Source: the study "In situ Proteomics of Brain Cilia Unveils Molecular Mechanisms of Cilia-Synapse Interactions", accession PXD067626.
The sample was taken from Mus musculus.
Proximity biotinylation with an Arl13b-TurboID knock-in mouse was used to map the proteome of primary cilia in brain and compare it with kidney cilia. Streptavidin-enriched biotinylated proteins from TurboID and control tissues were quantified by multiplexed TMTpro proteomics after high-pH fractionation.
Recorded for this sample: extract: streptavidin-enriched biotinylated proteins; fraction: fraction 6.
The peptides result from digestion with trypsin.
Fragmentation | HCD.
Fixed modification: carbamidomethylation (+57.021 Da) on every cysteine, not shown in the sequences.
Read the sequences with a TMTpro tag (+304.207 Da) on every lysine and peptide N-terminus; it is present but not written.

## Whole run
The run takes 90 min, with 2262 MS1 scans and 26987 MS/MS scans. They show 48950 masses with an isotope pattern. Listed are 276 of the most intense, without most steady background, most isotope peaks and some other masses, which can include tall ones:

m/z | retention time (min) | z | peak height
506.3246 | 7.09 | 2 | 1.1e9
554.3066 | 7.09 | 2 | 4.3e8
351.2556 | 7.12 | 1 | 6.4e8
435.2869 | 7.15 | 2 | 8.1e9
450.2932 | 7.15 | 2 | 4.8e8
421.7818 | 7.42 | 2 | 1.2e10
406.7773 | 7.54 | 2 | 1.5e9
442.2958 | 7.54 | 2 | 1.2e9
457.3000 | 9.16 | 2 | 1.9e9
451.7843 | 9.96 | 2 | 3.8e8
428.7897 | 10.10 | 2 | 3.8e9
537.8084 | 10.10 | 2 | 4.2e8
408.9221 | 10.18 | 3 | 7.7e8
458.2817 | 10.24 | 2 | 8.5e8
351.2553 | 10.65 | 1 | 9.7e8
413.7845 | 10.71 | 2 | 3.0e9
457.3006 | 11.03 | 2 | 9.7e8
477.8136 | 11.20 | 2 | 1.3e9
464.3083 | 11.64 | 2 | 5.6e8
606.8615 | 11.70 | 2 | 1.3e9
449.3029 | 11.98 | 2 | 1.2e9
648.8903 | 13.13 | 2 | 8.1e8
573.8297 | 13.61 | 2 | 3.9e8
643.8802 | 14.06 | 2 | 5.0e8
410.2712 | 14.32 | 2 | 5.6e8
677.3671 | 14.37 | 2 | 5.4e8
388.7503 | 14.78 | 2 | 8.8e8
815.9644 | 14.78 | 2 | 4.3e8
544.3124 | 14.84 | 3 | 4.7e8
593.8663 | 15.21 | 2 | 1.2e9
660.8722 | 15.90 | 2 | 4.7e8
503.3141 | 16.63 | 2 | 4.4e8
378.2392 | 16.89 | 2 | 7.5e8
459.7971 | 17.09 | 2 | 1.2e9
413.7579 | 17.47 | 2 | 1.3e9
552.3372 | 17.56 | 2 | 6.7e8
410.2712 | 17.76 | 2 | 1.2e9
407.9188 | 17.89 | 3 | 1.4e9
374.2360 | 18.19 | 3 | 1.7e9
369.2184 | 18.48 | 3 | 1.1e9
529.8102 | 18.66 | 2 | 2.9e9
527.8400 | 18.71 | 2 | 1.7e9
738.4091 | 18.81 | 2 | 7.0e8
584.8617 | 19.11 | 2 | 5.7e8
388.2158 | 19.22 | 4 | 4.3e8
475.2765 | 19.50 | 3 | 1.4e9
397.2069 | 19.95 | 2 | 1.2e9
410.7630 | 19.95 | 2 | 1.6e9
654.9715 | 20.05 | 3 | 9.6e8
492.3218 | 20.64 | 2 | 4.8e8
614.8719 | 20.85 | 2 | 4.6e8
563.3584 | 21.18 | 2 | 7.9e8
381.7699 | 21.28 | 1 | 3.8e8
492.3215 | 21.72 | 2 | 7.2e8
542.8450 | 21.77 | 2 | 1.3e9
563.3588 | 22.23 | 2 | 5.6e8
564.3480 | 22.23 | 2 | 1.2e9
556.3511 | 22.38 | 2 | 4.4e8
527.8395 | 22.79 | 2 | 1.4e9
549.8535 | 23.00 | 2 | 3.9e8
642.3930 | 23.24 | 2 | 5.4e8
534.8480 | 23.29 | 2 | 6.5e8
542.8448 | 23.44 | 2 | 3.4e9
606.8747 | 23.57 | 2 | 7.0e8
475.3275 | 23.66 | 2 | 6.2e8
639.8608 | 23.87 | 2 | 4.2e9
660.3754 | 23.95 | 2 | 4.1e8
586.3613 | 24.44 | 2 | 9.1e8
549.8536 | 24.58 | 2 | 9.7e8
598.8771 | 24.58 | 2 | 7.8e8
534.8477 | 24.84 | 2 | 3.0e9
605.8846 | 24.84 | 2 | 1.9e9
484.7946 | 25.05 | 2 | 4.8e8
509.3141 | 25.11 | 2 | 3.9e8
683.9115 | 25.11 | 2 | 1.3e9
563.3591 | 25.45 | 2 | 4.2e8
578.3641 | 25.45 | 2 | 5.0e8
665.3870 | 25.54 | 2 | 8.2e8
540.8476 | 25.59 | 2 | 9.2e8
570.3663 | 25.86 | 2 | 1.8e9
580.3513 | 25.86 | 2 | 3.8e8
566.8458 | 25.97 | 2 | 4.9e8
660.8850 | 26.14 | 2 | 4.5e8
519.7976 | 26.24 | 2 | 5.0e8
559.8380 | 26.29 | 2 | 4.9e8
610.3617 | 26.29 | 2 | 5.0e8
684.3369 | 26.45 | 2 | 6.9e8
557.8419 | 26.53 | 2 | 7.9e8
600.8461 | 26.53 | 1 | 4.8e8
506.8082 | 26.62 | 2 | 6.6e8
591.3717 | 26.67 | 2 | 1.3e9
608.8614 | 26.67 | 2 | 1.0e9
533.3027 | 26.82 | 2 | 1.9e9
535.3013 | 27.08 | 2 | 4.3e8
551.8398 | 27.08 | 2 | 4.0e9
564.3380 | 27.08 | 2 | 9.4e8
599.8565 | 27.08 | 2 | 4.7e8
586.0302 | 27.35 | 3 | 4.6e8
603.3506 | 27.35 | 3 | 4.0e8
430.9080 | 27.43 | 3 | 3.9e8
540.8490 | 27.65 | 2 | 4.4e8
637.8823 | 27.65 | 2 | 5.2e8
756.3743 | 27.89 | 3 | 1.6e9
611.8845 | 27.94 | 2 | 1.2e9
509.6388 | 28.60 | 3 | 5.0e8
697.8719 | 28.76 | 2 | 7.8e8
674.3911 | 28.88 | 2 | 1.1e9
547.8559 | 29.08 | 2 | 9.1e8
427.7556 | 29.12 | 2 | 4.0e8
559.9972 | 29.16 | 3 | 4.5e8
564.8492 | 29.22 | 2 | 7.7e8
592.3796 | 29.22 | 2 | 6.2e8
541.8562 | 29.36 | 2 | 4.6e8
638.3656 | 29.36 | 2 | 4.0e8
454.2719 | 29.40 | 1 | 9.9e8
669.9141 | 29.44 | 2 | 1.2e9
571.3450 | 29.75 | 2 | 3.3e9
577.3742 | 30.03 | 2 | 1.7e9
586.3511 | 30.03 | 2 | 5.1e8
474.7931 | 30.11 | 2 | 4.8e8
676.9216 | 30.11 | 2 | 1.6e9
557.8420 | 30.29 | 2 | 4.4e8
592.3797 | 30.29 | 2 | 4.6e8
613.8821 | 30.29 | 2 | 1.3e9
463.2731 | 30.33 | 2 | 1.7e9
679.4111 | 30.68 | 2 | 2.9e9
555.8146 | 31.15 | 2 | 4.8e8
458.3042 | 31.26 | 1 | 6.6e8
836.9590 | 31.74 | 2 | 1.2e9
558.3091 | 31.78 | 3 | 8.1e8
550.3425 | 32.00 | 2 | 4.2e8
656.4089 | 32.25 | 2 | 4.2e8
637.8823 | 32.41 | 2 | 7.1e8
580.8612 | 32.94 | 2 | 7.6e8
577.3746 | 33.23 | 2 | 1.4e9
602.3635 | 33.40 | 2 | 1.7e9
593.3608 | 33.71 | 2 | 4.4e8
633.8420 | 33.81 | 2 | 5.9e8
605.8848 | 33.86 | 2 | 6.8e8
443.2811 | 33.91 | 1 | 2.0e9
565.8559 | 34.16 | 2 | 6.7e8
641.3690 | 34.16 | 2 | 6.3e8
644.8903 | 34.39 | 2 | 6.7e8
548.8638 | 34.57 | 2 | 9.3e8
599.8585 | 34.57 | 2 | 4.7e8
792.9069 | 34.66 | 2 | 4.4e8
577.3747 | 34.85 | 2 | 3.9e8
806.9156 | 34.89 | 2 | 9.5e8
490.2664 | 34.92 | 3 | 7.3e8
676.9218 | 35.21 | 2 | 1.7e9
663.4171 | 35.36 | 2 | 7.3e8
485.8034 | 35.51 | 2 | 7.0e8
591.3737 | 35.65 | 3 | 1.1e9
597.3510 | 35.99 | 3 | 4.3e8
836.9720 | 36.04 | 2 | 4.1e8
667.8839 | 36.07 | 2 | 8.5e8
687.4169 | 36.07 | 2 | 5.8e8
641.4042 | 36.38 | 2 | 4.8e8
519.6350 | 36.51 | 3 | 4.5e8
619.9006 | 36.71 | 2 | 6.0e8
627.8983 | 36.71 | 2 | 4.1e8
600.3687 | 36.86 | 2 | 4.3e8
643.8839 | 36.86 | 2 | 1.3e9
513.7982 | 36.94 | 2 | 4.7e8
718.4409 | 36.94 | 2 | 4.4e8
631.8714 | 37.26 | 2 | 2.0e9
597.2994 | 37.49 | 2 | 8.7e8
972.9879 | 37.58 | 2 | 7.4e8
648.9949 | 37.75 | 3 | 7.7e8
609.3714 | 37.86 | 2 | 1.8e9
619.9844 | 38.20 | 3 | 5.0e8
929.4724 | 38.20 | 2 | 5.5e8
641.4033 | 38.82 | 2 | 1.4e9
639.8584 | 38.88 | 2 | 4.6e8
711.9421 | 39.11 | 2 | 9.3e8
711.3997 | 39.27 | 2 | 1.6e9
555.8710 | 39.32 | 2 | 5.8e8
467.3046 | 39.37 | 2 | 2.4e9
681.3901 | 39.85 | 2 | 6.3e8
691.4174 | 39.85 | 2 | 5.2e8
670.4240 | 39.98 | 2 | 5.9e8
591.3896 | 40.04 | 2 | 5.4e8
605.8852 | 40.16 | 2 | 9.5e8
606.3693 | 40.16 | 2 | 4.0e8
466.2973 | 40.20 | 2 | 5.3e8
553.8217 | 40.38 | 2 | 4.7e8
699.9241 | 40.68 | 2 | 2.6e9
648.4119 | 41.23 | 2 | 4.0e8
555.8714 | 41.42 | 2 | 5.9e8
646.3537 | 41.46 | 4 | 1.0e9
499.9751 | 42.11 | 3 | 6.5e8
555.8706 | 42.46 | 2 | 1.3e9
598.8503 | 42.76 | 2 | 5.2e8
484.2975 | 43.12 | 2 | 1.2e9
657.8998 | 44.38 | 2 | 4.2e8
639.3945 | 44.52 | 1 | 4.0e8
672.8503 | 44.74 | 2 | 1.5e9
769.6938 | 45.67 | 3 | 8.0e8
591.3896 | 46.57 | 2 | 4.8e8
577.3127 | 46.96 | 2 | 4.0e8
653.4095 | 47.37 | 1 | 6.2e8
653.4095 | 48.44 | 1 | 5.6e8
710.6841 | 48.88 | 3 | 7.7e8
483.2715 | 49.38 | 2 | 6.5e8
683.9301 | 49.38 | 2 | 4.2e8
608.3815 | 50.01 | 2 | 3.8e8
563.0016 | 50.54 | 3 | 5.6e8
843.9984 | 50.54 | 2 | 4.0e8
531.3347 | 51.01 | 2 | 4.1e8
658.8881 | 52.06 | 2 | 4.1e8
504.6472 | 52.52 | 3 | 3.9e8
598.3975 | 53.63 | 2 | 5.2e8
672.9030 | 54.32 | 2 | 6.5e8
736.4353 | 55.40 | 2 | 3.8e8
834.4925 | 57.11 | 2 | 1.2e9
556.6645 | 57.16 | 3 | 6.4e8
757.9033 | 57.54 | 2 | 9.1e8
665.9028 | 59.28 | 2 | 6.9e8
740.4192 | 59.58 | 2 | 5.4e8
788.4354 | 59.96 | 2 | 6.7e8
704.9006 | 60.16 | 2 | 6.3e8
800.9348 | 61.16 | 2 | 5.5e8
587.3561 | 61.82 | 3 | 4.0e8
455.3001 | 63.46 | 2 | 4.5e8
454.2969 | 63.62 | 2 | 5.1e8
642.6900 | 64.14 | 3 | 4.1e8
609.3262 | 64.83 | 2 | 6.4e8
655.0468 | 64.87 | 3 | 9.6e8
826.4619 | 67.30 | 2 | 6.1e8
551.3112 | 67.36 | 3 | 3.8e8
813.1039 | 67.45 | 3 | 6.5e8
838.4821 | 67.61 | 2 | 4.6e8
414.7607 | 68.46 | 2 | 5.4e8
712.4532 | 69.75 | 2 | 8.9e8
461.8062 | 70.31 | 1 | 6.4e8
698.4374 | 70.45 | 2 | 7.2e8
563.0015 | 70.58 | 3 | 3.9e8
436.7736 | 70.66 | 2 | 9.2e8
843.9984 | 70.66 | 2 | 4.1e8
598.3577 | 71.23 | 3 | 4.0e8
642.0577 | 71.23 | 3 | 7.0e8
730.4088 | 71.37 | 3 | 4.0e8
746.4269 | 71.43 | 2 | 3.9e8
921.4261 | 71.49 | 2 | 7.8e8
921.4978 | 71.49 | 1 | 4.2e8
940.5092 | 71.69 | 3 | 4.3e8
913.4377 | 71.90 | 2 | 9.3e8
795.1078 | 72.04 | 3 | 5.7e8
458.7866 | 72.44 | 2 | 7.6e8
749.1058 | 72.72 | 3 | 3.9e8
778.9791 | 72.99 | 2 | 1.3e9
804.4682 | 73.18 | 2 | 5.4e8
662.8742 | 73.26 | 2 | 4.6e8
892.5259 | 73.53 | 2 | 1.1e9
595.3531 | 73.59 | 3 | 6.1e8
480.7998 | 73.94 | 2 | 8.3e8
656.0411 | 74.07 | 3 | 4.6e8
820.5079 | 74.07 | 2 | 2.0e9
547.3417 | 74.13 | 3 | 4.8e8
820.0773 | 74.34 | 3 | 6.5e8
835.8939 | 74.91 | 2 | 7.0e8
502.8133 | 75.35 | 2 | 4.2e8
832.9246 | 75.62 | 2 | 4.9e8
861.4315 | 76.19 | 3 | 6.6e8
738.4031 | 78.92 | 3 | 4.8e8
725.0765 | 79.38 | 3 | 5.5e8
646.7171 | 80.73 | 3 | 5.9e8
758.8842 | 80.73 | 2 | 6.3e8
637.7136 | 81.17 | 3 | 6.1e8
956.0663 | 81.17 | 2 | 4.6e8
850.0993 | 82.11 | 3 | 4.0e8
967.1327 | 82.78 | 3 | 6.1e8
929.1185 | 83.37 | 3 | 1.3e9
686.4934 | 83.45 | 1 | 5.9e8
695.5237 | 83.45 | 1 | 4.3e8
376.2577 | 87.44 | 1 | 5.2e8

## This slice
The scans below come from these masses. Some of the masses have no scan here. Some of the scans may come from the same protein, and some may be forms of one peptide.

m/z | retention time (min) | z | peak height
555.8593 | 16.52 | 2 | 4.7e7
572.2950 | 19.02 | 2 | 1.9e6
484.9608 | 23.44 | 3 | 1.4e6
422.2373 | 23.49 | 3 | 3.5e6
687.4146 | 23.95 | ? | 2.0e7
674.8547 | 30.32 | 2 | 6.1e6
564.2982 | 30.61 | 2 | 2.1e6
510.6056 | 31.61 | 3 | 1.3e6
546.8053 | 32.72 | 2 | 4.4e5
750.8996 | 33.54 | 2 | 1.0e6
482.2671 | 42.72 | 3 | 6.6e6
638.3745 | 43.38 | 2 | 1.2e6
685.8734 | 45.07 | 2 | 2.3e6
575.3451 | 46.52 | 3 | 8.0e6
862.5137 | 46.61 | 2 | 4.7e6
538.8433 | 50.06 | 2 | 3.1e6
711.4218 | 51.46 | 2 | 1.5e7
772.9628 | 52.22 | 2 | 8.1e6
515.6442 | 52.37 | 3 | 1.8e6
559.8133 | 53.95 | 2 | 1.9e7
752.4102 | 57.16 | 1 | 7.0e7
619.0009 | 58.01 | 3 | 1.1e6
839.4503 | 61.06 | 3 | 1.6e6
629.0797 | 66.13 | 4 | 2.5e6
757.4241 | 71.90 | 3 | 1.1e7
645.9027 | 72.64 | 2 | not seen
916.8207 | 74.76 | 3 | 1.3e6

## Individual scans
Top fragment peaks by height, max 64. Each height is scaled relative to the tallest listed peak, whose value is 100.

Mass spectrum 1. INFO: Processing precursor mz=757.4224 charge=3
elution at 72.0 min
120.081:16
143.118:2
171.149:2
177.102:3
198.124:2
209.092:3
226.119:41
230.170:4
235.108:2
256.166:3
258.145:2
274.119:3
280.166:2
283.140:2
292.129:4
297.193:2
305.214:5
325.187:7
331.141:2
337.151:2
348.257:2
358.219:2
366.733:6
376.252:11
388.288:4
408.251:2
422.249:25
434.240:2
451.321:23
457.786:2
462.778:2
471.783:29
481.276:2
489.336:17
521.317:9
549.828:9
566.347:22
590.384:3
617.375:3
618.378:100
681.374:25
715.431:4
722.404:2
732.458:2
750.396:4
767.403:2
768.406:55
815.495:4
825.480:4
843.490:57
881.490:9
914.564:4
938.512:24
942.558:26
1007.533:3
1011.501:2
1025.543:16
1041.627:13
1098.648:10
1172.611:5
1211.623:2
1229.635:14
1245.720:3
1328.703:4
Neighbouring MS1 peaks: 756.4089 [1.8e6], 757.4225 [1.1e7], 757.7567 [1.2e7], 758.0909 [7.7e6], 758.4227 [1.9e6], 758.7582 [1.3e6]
Suggested sequence: AIEPQVVGFSGLSDDK
Certainty: confident
Explained peaks:
imm. F 120.081
int PQ-CO 198.124
int PQ 226.119
int FS 235.108
int VVG 256.166
int SGL 258.145
int GFS-H2O 274.119
int GFS 292.129
whole tag 305.214
int PQV 325.187
a1 348.257
b1 376.252
y1 451.321
int PQVVG 481.276
b2 489.336
y2 566.347
a3 590.384
b3 618.378
y3 681.374
b4 715.431
y4-H2O 750.396
y4 768.406
a5 815.495
b5-H2O 825.480
b5 843.490
y5 881.490
a6 914.564
y6 938.512
b6 942.558
y7-H2O 1007.533
y7 1025.543
b7 1041.627
b8 1098.648
y8 1172.611
y9-H2O 1211.623
y9 1229.635
b9 1245.720
y10 1328.703

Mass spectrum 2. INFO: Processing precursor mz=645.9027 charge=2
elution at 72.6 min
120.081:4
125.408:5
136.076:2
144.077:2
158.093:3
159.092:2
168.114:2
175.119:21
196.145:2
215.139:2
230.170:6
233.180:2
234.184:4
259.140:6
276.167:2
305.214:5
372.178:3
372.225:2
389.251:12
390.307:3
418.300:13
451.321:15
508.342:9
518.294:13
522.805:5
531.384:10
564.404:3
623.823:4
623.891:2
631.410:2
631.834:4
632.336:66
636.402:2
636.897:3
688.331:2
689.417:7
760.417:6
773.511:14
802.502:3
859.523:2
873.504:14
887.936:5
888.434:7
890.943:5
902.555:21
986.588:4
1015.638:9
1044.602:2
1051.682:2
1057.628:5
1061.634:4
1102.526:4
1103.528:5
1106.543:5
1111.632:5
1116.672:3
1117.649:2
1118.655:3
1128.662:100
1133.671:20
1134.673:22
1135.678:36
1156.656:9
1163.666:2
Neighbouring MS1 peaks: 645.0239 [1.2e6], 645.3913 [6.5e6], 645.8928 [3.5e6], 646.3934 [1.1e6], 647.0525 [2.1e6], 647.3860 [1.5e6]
Suggested sequence: LILEEITR
Certainty: confident
Explained peaks:
y1-NH3 158.093
y1 175.119
y2-NH3 259.140
y2 276.167
whole tag 305.214
int LEE 372.178
y3-NH3 372.225
y3 389.251
a1 390.307
b1 418.300
y4 518.294
b2 531.384
parent-H2O²⁺ 636.897
y6 760.417
b4 773.511
y7 873.504
b5 902.555
b6 1015.638

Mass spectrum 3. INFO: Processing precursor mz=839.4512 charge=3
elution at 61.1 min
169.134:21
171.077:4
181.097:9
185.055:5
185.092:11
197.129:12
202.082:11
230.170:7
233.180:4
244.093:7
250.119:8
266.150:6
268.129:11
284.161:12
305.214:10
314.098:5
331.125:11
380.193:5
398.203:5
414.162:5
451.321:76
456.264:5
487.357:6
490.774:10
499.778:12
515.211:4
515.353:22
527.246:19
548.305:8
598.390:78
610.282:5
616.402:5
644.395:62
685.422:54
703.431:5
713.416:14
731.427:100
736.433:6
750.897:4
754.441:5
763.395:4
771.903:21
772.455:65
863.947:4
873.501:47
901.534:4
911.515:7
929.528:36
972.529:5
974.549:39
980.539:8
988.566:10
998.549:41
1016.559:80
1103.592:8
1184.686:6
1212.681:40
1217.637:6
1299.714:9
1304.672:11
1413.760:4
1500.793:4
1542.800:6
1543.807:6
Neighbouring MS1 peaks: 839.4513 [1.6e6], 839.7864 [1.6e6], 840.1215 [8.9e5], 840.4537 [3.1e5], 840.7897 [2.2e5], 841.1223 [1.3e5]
Suggested sequence: PLESPTSPVSNETTSSFK
Certainty: confident
Explained peaks:
int PV-CO 169.134
int SP 185.092
int PV 197.129
int SN 202.082
int NE 244.093
int SPV-H2O 266.150
int SPV 284.161
whole tag 305.214
int SNE 331.125
int PVSN 398.203
y1 451.321
a2 487.357
b2 515.353
int PVSNE 527.246
y2 598.390
a3 616.402
b3 644.395
y3 685.422
a4 703.431
b4-H2O 713.416
b4 731.427
y11²⁺ 750.897
y4-H2O 754.441
y4 772.455
y5 873.501
a6 901.534
b6-H2O 911.515
b6 929.528
y6 974.549
a7 988.566
b7-H2O 998.549
b7 1016.559
y7 1103.592
a9 1184.686
b9 1212.681
y8 1217.637
b10 1299.714
y9 1304.672
b11 1413.760
y11 1500.793
b12 1542.800
b12 13C 1543.807

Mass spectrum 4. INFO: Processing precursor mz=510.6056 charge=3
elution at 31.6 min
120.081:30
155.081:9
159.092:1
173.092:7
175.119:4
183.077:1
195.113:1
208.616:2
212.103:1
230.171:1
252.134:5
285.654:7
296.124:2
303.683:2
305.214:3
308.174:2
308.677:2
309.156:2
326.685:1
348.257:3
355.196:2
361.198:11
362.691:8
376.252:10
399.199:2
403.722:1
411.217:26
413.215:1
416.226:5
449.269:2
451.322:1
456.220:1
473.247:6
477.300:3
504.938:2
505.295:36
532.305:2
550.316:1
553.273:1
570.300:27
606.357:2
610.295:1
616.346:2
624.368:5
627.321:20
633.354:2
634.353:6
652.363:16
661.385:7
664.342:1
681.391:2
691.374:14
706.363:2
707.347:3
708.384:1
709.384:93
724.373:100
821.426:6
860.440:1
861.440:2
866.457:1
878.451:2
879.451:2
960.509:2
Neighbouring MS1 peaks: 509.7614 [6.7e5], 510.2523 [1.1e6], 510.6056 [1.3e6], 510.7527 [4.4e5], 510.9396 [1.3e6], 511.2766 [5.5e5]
Suggested sequence: AEFGPPGPGPGSR
Certainty: confident
Explained peaks:
imm. F 120.081
int GP 155.081
y1 175.119
int PP 195.113
y4²⁺ 208.616
int GPG 212.103
int GPP 252.134
y6²⁺ 285.654
whole tag 305.214
int GPPG 309.156
a1 348.257
y8²⁺ 362.691
b1 376.252
y4-NH3 399.199
y9²⁺ 411.217
y4 416.226
y5-NH3 456.220
y5 473.247
a2 477.300
b2 505.295
y6-NH3 553.273
y6 570.300
y7-NH3 610.295
a3 624.368
y7 627.321
b3-H2O 634.353
b3 652.363
a4 681.391
b4-H2O 691.374
y8-H2O 706.363
y8-NH3 707.347
b4 709.384
y8 724.373
y9 821.426
y10-H2O 860.440
y10 878.451
y10 13C 879.451
b7 960.509

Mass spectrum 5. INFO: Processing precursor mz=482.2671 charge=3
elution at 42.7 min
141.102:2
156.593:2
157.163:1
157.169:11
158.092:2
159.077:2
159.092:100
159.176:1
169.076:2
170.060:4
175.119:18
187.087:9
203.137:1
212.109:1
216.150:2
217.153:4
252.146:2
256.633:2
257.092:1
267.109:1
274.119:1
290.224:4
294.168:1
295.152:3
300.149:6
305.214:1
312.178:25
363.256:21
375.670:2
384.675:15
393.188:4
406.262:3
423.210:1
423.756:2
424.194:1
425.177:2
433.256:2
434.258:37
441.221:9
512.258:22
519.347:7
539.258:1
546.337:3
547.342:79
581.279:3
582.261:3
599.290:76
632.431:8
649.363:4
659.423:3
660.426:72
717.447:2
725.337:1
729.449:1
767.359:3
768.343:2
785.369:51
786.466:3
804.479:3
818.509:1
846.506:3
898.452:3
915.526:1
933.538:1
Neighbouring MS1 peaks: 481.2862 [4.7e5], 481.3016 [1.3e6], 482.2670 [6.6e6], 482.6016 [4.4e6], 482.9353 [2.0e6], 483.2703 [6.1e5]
Suggested sequence: ELLWSAEHR
Certainty: confident
Explained peaks:
y2²⁺ 156.593
y1-NH3 158.092
int SA 159.077
imm. W 159.092
y1 175.119
y3-H2O²⁺ 212.109
y4²⁺ 256.633
int EH 267.109
int WS 274.119
y2-H2O 294.168
y2-NH3 295.152
y5²⁺ 300.149
whole tag 305.214
y2 312.178
y6-NH3²⁺ 384.675
y6²⁺ 393.188
a1 406.262
y3-H2O 423.210
y3-NH3 424.194
int SAEH 425.177
b1 434.258
y3 441.221
y4 512.258
a2 519.347
b2 547.342
y5-H2O 581.279
y5-NH3 582.261
y5 599.290
a3 632.431
b3 660.426
y6-H2O 767.359
y6-NH3 768.343
y6 785.369
a4 818.509
b4 846.506
y7 898.452
b5-H2O 915.526
b5 933.538

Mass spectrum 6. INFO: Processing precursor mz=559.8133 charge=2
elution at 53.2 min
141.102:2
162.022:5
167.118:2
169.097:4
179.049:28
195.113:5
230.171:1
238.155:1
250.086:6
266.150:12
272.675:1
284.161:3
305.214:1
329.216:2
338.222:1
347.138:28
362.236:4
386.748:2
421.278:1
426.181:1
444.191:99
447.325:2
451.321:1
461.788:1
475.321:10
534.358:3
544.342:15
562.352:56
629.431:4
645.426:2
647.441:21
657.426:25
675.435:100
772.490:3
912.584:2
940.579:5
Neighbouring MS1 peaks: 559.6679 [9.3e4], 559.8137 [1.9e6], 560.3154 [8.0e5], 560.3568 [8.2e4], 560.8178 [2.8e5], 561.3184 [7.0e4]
Suggested sequence: GLSLPPAC
Certainty: confident
Explained peaks:
int PA-CO 141.102
int PP-CO 167.118
int PA 169.097
y1 179.049
int PP 195.113
y2 250.086
int PPA 266.150
whole tag 305.214
y3 347.138
b1 362.236
y4-H2O 426.181
y4 444.191
a2 447.325
b2 475.321
a3 534.358
b3-H2O 544.342
b3 562.352
a4 647.441
b4-H2O 657.426
b4 675.435
b5 772.490
a7 912.584
b7 940.579

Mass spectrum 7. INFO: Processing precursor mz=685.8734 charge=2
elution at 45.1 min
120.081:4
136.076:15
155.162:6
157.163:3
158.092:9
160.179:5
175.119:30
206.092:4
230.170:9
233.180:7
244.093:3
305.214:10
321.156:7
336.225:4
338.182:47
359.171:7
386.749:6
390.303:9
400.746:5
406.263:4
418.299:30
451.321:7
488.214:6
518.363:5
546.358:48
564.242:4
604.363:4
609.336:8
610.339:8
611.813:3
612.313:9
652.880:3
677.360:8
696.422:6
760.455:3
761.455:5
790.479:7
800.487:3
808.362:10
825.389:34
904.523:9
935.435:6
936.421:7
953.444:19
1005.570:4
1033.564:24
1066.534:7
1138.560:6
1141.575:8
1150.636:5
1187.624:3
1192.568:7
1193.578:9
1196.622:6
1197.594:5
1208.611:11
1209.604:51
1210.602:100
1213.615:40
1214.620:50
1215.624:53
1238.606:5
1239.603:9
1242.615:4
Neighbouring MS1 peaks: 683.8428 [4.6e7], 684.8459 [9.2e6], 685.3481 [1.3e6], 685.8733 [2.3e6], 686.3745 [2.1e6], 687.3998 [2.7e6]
Suggested sequence: LQPFNEYR
Certainty: confident
Explained peaks:
imm. F 120.081
imm. Y 136.076
y1-NH3 158.092
y1 175.119
whole tag 305.214
y2-NH3 321.156
y2 338.182
int PFN 359.171
a1 390.303
b1 418.299
int PFNE 488.214
a2 518.363
b2 546.358
y4-NH3 564.242
parent-NH3²⁺ 677.360
b4 790.479
y6-NH3 808.362
y6 825.389
b5 904.523
y7-H2O 935.435
y7-NH3 936.421
y7 953.444
a6 1005.570
b6 1033.564
b7 1196.622

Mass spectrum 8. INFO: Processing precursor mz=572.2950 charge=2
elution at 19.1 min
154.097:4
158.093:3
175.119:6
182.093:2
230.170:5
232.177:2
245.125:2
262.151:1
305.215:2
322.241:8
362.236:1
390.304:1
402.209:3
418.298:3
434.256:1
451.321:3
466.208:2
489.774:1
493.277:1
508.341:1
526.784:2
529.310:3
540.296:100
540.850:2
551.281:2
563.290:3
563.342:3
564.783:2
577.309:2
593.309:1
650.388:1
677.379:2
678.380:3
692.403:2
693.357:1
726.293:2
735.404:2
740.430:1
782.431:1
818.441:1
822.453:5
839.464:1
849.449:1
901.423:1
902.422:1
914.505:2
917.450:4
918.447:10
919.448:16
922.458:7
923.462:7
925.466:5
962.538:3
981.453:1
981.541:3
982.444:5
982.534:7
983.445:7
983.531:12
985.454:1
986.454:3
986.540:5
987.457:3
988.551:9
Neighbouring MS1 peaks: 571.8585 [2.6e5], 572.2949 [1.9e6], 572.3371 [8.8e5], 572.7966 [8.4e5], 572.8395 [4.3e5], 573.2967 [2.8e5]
Suggested sequence: IMEGM(ox)SR
Certainty: fairly confident
Explained peaks:
y1-NH3 158.093
y1 175.119
y2-NH3 245.125
y2 262.151
whole tag 305.215
a1 390.304
y4-CH4SO 402.209
b1 418.298
y4 466.208
parent-CH4SO²⁺ 540.296
parent-H2O²⁺ 563.290
a3 650.388
b3 678.380
y6 726.293
b4 735.404
b5-CH4SO 818.441

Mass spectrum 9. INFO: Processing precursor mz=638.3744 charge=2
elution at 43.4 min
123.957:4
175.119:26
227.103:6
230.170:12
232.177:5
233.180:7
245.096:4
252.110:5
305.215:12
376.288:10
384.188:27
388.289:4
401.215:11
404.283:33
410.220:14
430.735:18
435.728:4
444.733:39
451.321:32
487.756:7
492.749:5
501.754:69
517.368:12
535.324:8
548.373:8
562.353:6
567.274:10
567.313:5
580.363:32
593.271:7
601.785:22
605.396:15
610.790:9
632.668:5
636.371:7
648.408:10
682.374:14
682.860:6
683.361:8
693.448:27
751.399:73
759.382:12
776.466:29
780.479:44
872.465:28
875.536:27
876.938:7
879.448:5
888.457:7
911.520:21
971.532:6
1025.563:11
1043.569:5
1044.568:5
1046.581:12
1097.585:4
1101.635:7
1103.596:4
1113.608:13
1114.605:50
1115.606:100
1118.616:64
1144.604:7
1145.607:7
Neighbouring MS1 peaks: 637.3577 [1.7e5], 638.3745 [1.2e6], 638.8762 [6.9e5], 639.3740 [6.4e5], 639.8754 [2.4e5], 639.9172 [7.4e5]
Suggested sequence: VIMQVPER
Certainty: confident
Explained peaks:
y1 175.119
whole tag 305.215
a1 376.288
y3-NH3 384.188
y3 401.215
b1 404.283
b2 517.368
b3 648.408
y6 759.382
b4 776.466
y7 872.465
b5 875.536
b7 1101.635

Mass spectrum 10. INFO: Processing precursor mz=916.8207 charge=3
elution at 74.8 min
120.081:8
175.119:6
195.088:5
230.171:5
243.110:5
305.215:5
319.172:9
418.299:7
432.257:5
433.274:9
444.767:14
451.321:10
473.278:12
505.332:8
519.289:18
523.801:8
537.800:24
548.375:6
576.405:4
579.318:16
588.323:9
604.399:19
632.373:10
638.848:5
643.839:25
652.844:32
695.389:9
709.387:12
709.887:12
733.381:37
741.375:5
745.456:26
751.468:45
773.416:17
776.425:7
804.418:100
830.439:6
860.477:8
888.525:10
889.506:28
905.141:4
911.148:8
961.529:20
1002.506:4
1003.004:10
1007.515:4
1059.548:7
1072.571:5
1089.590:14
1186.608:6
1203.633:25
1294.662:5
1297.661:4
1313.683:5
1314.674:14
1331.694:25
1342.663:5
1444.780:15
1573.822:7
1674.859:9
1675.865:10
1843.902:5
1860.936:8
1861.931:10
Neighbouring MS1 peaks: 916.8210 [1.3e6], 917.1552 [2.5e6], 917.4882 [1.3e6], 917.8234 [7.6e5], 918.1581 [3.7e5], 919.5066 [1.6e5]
Suggested sequence: LSVFHGETEIQNQTDLLSLSGR
Certainty: confident
Explained peaks:
imm. F 120.081
y1 175.119
int HG 195.088
int QN 243.110
whole tag 305.215
y3 319.172
b1 418.299
y4 432.257
b5²⁺ 444.767
b6²⁺ 473.278
b2 505.332
y5 519.289
b7²⁺ 537.800
a3 576.405
b8-H2O²⁺ 579.318
b8²⁺ 588.323
b3 604.399
y6 632.373
b9-H2O²⁺ 643.839
b9²⁺ 652.844
b10²⁺ 709.387
b10²⁺ 13C 709.887
y7 745.456
b4 751.468
b11²⁺ 773.416
b12²⁺ 830.439
y8 860.477
b5 888.525
parent-NH3³⁺ 911.148
y9 961.529
b15²⁺ 1002.506
y10-NH3 1072.571
y10 1089.590
y11-NH3 1186.608
y11 1203.633
y12-H2O 1313.683
y12-NH3 1314.674
y12 1331.694
y13 1444.780
y14 1573.822
y15 1674.859
y15 13C 1675.865
y17-NH3 1843.902
y17 1860.936
y17 13C 1861.931

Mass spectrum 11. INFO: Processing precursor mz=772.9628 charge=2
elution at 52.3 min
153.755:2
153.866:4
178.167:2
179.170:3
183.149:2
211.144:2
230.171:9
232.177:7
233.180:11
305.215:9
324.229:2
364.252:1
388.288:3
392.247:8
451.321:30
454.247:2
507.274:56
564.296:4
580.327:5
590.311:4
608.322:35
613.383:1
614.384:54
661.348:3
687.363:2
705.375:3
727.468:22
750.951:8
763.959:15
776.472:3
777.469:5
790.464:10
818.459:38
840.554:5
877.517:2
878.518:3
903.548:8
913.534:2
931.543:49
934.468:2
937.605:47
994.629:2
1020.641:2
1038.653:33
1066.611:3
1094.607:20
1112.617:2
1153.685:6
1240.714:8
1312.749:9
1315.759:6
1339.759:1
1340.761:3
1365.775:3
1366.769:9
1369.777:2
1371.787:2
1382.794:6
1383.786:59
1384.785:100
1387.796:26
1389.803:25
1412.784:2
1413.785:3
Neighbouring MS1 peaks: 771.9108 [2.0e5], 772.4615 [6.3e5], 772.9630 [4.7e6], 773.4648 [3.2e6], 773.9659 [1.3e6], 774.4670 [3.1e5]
Suggested sequence: SDTPLIYK
Certainty: confident
Explained peaks:
int PL-CO 183.149
int PL 211.144
whole tag 305.215
int PLI 324.229
a1 364.252
b1 392.247
y1 451.321
b2 507.274
a3 580.327
b3-H2O 590.311
b3 608.322
y2 614.384
b4-H2O 687.363
b4 705.375
y3 727.468
parent-H2O²⁺ 763.959
a5 790.464
b5 818.459
y4 840.554
a6 903.548
b6-H2O 913.534
b6 931.543
y5 937.605
y6-H2O 1020.641
y6 1038.653
a7 1066.611
b7 1094.607
y7 1153.685

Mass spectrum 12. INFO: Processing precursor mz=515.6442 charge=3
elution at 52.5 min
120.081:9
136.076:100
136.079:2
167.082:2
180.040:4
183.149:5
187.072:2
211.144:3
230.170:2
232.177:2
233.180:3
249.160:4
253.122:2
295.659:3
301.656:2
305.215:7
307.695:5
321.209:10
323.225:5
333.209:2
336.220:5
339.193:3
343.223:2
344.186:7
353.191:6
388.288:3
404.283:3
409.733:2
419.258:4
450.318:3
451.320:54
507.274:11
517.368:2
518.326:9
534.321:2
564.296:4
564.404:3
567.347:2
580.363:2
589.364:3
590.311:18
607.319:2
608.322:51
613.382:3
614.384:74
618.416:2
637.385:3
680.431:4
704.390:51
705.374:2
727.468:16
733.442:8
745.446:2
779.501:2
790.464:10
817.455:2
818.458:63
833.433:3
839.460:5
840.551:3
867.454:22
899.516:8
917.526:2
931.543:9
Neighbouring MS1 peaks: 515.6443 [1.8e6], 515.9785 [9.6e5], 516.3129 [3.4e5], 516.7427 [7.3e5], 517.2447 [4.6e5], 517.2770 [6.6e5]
The same neutral mass as scan 11, at another charge and at about the same time. Recurring here: that scan's b3, b4, b5, b6, y1, y2, y3 and y4.
Suggested sequence: SDTPLIYK
Certainty: confident
Explained peaks:
imm. Y 136.076
int PL-CO 183.149
int PL 211.144
whole tag 305.215
y2²⁺ 307.695
y1 451.320
b2 507.274
b3-H2O 590.311
b3 608.322
y2 614.384
b4 705.374
y3 727.468
a5 790.464
b5 818.458
y4 840.551
b6 931.543

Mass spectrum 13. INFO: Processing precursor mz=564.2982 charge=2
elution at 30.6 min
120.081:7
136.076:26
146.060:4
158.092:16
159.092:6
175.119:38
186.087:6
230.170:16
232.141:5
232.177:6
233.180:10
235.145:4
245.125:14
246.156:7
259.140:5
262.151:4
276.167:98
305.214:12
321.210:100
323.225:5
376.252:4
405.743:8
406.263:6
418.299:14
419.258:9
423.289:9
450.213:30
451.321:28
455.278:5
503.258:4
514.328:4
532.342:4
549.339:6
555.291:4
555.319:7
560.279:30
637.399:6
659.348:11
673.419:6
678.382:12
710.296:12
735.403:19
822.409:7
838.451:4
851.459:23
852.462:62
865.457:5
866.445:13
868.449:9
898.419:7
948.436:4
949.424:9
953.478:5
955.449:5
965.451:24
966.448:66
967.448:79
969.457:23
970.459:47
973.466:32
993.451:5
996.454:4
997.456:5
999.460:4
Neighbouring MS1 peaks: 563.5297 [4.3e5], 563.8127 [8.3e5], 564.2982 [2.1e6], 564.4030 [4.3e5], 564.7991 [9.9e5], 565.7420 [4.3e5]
Relative to scan 8, the neutral mass is about 15.99 Da lighter. Shared peaks include scan 8's b1, b3, b4, y1 and y2. Shifted by that mass: scan 8's y4 to 450.213, y6 to 710.296.
Suggested sequence: IMEGMSR
Certainty: confident
Explained peaks:
y1-NH3 158.092
y1 175.119
y2-NH3 245.125
y2 262.151
whole tag 305.214
b1 418.299
y4 450.213
b2 549.339
parent-H2O²⁺ 555.291
b3 678.382
y6 710.296
b4 735.403
a5 838.451
b5 866.445
b6 953.478

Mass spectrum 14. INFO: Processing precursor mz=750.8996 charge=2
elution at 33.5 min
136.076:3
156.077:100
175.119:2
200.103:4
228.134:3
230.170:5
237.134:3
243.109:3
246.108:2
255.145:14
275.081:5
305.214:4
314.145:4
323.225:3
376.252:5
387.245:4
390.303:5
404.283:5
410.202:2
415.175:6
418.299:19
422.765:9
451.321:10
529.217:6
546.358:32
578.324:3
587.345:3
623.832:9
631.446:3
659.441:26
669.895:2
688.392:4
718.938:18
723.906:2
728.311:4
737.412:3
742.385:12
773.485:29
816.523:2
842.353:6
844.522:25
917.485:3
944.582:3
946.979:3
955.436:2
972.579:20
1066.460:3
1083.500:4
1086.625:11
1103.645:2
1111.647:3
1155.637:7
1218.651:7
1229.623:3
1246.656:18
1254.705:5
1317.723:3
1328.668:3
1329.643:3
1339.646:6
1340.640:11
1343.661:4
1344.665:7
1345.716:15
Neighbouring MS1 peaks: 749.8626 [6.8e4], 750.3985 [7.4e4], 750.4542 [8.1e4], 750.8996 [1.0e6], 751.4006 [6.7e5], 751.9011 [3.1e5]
Suggested sequence: LQINAQNCVH
Certainty: confident
Explained peaks:
y1 156.077
int AQ 200.103
int IN 228.134
y2-H2O 237.134
int QN 243.109
y2 255.145
int NC 275.081
whole tag 305.214
int NAQ 314.145
a1 390.303
y3 415.175
b1 418.299
y4 529.217
b2 546.358
a3 631.446
b3 659.441
y6 728.311
parent-NH3²⁺ 742.385
b4 773.485
a5 816.523
y7 842.353
b5 844.522
a6 944.582
y8 955.436
b6 972.579
y9 1083.500
b7 1086.625
a8 1218.651
b8-NH3 1229.623
b8 1246.656
a9 1317.723
b9 1345.716

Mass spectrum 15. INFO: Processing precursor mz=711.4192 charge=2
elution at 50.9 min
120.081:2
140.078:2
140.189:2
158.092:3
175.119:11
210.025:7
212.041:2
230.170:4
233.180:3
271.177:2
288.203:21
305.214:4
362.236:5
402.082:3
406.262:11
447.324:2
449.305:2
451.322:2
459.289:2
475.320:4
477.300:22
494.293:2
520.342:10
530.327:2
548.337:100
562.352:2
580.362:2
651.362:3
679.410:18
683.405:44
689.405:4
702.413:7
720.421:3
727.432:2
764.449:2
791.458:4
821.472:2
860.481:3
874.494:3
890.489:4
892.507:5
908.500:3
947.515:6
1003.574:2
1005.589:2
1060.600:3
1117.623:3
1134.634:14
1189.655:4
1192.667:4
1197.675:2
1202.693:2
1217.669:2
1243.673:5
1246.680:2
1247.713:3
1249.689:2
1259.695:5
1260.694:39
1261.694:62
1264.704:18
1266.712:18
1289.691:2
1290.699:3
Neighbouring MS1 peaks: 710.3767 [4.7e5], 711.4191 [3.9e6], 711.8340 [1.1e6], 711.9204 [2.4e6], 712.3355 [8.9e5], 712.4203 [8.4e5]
Suggested sequence: GLSGTATLELR
Certainty: confident
Explained peaks:
y1-NH3 158.092
y1 175.119
y2-NH3 271.177
y2 288.203
whole tag 305.214
b1 362.236
a2 447.324
b2 475.320
y4 530.327
b3 562.352
y6 702.413
b5 720.421
b6 791.458
y8 860.481
b7-H2O 874.494
b7 892.507
y9 947.515
b8 1005.589
y10 1060.600
b9 1134.634
b10 1247.713

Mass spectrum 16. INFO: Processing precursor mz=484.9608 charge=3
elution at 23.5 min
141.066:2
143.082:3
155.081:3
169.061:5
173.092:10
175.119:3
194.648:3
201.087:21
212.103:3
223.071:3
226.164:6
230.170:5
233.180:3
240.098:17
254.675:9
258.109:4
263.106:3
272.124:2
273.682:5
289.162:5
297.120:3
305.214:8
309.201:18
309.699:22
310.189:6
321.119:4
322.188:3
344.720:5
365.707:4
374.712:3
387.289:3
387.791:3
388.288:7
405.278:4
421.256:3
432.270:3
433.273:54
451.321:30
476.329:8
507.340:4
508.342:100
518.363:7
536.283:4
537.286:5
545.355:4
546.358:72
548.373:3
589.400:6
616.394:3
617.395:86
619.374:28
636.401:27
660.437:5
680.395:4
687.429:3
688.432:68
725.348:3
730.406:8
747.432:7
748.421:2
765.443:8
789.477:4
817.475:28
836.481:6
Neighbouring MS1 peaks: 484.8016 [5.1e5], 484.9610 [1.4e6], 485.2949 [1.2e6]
Suggested sequence: QLAAEQGK
Certainty: confident
Explained peaks:
int AA 143.082
int AE-CO 173.092
int AE 201.087
y1²⁺ 226.164
int EQ-H2O 240.098
y2²⁺ 254.675
int EQ 258.109
int AAE 272.124
whole tag 305.214
y3-NH3²⁺ 310.189
y4-NH3²⁺ 374.712
a1 405.278
b1 433.273
y1 451.321
y2 508.342
a2 518.363
b2 546.358
a3 589.400
b3 617.395
y3-NH3 619.374
y3 636.401
a4 660.437
b4 688.432
y4-H2O 747.432
y4-NH3 748.421
y4 765.443
a5 789.477
b5 817.475
y5 836.481

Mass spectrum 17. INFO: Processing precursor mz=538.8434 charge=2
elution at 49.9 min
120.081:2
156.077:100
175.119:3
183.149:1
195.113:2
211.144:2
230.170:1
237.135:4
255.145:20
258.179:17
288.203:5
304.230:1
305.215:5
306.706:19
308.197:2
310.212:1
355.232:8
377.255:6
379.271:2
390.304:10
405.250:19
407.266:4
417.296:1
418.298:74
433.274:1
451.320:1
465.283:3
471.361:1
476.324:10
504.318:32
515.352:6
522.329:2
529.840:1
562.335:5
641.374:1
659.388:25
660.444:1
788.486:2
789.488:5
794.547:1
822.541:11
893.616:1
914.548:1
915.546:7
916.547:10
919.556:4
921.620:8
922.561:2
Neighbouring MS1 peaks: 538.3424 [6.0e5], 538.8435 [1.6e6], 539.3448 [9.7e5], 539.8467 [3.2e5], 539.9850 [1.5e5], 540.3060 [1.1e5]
Suggested sequence: IPPPLVH
Certainty: confident
Explained peaks:
y1 156.077
int PL-CO 183.149
int PP 195.113
int PL 211.144
y2-H2O 237.135
y2 255.145
whole tag 305.215
int PPL 308.197
int PLV 310.212
a1 390.304
int PPPL 405.250
int PPLV 407.266
b1 418.298
y4 465.283
int PPPLV 504.318
b2 515.352
parent-H2O²⁺ 529.840
y5 562.335
y6 659.388
a5 794.547
b5 822.541

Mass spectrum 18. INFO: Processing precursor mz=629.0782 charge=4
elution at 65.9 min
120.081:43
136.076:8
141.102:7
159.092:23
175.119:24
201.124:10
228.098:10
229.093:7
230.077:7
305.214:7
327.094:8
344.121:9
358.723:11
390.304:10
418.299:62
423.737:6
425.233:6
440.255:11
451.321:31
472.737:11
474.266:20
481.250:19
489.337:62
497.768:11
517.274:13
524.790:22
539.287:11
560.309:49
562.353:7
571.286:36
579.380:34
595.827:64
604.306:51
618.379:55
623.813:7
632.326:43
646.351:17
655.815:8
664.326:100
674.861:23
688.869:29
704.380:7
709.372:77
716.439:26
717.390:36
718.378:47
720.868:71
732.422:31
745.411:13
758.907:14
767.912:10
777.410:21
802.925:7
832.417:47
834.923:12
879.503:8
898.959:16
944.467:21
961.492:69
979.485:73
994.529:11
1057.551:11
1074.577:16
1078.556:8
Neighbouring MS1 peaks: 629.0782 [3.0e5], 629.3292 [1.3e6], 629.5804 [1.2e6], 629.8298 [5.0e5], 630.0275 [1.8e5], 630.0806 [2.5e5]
Suggested sequence: RGTGGVDTAATGSVFDISNLDR
Certainty: confident
Explained peaks:
imm. F 120.081
y1 175.119
int IS 201.124
whole tag 305.214
b7²⁺ 474.266
y4 517.274
b8²⁺ 524.790
b9²⁺ 560.309
b10²⁺ 595.827
y5 604.306
b11²⁺ 646.351
b12²⁺ 674.861
b13-H2O²⁺ 709.372
y6 717.390
b13²⁺ 718.378
b14-H2O²⁺ 758.907
b14²⁺ 767.912
y7 832.417
b16²⁺ 898.959
y8 979.485
y9 1078.556

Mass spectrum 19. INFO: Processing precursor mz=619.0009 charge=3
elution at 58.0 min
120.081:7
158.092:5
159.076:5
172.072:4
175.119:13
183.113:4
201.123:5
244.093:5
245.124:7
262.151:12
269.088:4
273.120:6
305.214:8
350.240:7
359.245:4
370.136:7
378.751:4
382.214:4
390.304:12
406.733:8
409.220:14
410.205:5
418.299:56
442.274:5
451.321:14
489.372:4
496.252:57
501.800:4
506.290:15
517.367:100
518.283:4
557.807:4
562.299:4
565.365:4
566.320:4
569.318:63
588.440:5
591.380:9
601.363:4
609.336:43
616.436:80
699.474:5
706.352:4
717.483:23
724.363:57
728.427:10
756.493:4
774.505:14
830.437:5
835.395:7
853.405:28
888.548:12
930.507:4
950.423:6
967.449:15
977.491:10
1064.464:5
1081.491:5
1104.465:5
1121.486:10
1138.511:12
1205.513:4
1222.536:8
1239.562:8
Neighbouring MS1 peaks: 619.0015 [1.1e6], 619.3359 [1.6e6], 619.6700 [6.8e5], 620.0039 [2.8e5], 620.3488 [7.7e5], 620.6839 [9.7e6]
Suggested sequence: IVVTGNNEDISFSR
Certainty: confident
Explained peaks:
imm. F 120.081
y1-NH3 158.092
int TG 159.076
int GN 172.072
y1 175.119
int VT-H2O 183.113
int VT 201.123
int NE 244.093
y2-NH3 245.124
y2 262.151
int TGN 273.120
whole tag 305.214
a1 390.304
y3 409.220
b1 418.299
a2 489.372
y4 496.252
b2 517.367
a3 588.440
y5 609.336
b3 616.436
b4-H2O 699.474
y6-H2O 706.352
b4 717.483
y6 724.363
b5-H2O 756.493
b5 774.505
y7-H2O 835.395
y7 853.405
b6 888.548
y8-NH3 950.423
y8 967.449
y9-NH3 1064.464
y9 1081.491
y10-NH3 1121.486
y10 1138.511
y11-NH3 1222.536
y11 1239.562

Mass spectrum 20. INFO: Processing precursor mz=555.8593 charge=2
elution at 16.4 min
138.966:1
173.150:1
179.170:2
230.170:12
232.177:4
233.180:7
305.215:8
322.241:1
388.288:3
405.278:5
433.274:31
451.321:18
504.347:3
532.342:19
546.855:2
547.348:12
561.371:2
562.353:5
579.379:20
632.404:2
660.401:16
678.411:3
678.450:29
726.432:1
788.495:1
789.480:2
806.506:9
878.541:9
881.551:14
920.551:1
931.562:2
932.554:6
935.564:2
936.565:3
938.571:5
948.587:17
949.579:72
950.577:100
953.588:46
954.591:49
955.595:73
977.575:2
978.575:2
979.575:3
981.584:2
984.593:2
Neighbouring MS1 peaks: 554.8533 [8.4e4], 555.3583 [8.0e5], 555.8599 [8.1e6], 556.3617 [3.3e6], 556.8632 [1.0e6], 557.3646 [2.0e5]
Suggested sequence: unassigned

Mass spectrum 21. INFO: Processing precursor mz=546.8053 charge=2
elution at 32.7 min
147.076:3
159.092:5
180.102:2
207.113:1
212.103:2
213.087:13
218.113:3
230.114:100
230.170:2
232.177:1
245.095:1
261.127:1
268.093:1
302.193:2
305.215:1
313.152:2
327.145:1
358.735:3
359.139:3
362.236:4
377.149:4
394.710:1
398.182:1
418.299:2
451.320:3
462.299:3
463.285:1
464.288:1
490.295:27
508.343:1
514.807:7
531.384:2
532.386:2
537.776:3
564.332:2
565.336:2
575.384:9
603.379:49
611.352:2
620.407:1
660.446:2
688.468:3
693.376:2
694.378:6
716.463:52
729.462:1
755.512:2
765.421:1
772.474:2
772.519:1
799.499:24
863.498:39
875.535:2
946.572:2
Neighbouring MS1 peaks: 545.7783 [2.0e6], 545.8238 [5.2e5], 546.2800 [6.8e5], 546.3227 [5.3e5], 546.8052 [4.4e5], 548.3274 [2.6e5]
Suggested sequence: GQILM(ox)PN
Certainty: confident
Explained peaks:
y2-H2O 212.103
y2-NH3 213.087
y2 230.114
int M(ox)P 245.095
int LM(ox) 261.127
whole tag 305.215
y3-CH4SO 313.152
y3-H2O 359.139
b1 362.236
y3 377.149
a2 462.299
b2 490.295
parent-CH4SO²⁺ 514.807
a3 575.384
b3 603.379
a4 688.468
b4 716.463
b5-CH4SO 799.499
b5 863.498

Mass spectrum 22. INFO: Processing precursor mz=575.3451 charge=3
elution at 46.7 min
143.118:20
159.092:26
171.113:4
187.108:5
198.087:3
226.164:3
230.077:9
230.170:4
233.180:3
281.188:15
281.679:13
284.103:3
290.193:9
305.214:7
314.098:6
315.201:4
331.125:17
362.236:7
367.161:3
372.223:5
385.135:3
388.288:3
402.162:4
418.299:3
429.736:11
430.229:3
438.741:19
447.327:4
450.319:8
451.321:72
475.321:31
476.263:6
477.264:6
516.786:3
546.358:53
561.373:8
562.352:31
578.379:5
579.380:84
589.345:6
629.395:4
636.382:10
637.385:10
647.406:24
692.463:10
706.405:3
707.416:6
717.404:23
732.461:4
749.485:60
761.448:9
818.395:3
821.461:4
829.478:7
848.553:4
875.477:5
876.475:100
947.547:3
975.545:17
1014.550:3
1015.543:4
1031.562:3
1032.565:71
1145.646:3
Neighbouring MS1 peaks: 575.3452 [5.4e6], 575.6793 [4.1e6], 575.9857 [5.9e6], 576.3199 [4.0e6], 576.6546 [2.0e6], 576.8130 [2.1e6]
Suggested sequence: GIATNDVGIQK
Certainty: confident
Explained peaks:
int GI-CO 143.118
int GI 171.113
y1²⁺ 226.164
int ND 230.077
y2-NH3²⁺ 281.679
y2²⁺ 290.193
whole tag 305.214
int TND 331.125
b1 362.236
int ATND 402.162
a2 447.327
y1 451.321
b2 475.321
b3 546.358
y2-NH3 562.352
y2 579.380
b4-H2O 629.395
b4 647.406
y3 692.463
y4-NH3 732.461
y4 749.485
b5 761.448
y5 848.553
b6 876.475
a7 947.547
b7 975.545
b8-H2O 1014.550
b8-NH3 1015.543
b8 1032.565
b9 1145.646

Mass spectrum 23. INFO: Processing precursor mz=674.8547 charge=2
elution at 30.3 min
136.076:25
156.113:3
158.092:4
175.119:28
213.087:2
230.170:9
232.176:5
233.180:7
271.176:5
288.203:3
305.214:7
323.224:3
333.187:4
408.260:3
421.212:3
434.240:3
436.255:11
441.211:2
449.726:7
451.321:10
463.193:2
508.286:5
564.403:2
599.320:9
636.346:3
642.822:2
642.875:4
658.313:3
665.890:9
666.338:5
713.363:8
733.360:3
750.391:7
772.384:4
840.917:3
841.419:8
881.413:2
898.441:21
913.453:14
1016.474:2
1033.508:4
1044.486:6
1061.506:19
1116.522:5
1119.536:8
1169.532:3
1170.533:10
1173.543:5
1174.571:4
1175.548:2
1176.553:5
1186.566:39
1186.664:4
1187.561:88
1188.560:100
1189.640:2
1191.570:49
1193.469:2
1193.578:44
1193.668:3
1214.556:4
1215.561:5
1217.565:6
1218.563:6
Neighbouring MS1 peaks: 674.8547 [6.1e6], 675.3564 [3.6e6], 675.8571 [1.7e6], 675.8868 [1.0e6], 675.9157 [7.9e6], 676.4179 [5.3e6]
Suggested sequence: MYNQGYIR
Certainty: confident
Explained peaks:
imm. Y 136.076
y1-NH3 158.092
y1 175.119
y2-NH3 271.176
y2 288.203
whole tag 305.214
a1 408.260
y3-NH3 434.240
b1 436.255
int YNQG 463.193
y4 508.286
b2 599.320
y5 636.346
parent-NH3²⁺ 666.338
b3 713.363
y6-NH3 733.360
y6 750.391
b4 841.419
b5-NH3 881.413
b5 898.441
y7 913.453
a6 1033.508
b6-NH3 1044.486
b6 1061.506

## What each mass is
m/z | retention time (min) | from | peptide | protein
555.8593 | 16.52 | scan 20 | unknown | -
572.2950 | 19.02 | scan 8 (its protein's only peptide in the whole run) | IMEGM(ox)SR | Tanc2 (rests on one peptide)
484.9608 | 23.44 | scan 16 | QLAAEQGK | Etfdh
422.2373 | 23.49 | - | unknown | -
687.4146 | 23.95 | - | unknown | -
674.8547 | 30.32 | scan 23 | MYNQGYIR | Ndufa10
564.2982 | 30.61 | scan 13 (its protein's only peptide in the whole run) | IMEGMSR | Tanc2 (rests on one peptide)
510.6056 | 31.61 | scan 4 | AEFGPPGPGPGSR | Rnpep
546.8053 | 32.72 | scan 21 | GQILM(ox)PN | Rpl32 (or a close relative)
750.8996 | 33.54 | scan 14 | LQINAQNCVH | Etfdh
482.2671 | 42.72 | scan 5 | ELLWSAEHR | Pex5l
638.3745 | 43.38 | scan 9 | VIMQVPER | Mff
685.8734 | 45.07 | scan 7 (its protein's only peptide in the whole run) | LQPFNEYR | Ptgs1 (rests on one peptide)
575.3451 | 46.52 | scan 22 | GIATNDVGIQK | Etfdh
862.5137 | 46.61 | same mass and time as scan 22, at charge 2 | GIATNDVGIQK | Etfdh
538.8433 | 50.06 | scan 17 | IPPPLVH | Ckmt1
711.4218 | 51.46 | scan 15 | GLSGTATLELR | Rnpep
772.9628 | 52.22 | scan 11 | SDTPLIYK | Iars1
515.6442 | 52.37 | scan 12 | SDTPLIYK | Iars1
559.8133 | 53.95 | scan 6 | GLSLPPAC | Ckmt1 (or a close relative)
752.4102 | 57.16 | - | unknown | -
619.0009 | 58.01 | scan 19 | IVVTGNNEDISFSR | Mff
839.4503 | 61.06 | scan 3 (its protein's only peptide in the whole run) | PLESPTSPVSNETTSSFK | Akap12 (rests on one peptide)
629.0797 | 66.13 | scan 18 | RGTGGVDTAATGSVFDISNLDR | Ckmt1
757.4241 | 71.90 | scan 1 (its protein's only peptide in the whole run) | AIEPQVVGFSGLSDDK | Bag5 (rests on one peptide)
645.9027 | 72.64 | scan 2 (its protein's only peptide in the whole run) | LILEEITR | Taf2 (rests on one peptide)
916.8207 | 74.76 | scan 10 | LSVFHGETEIQNQTDLLSLSGR | Iars1

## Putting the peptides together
- Scans 4 and 15: 2 peptides of Aminopeptidase B (Rnpep, Q8VCT3). These scans cover residues 45-68 of its 650 residues.
- Scans 6, 17 and 18: 3 peptides of Creatine kinase U-type, mitochondrial (Ckmt1, P30275). These scans cover residues 173-180, 354-375 and 409-415 of its 418 residues. 1 of the peptides could also come from a close relative.
- Scans 9 and 19: 2 peptides of Mitochondrial fission factor (Mff, Q6PCP5). These scans cover residues 49-70 of its 291 residues.
- Scans 10, 11 and 12: 2 peptides of Isoleucine--tRNA ligase, cytoplasmic (Iars1, Q8BU30). These scans cover residues 403-410 and 1129-1150 of its 1262 residues.
- Scans 14, 16 and 22: 3 peptides of Electron transfer flavoprotein-ubiquinone oxidoreductase, mitochondrial (Etfdh, Q921G7). These scans cover residues 88-95, 212-222 and 578-587 of its 616 residues.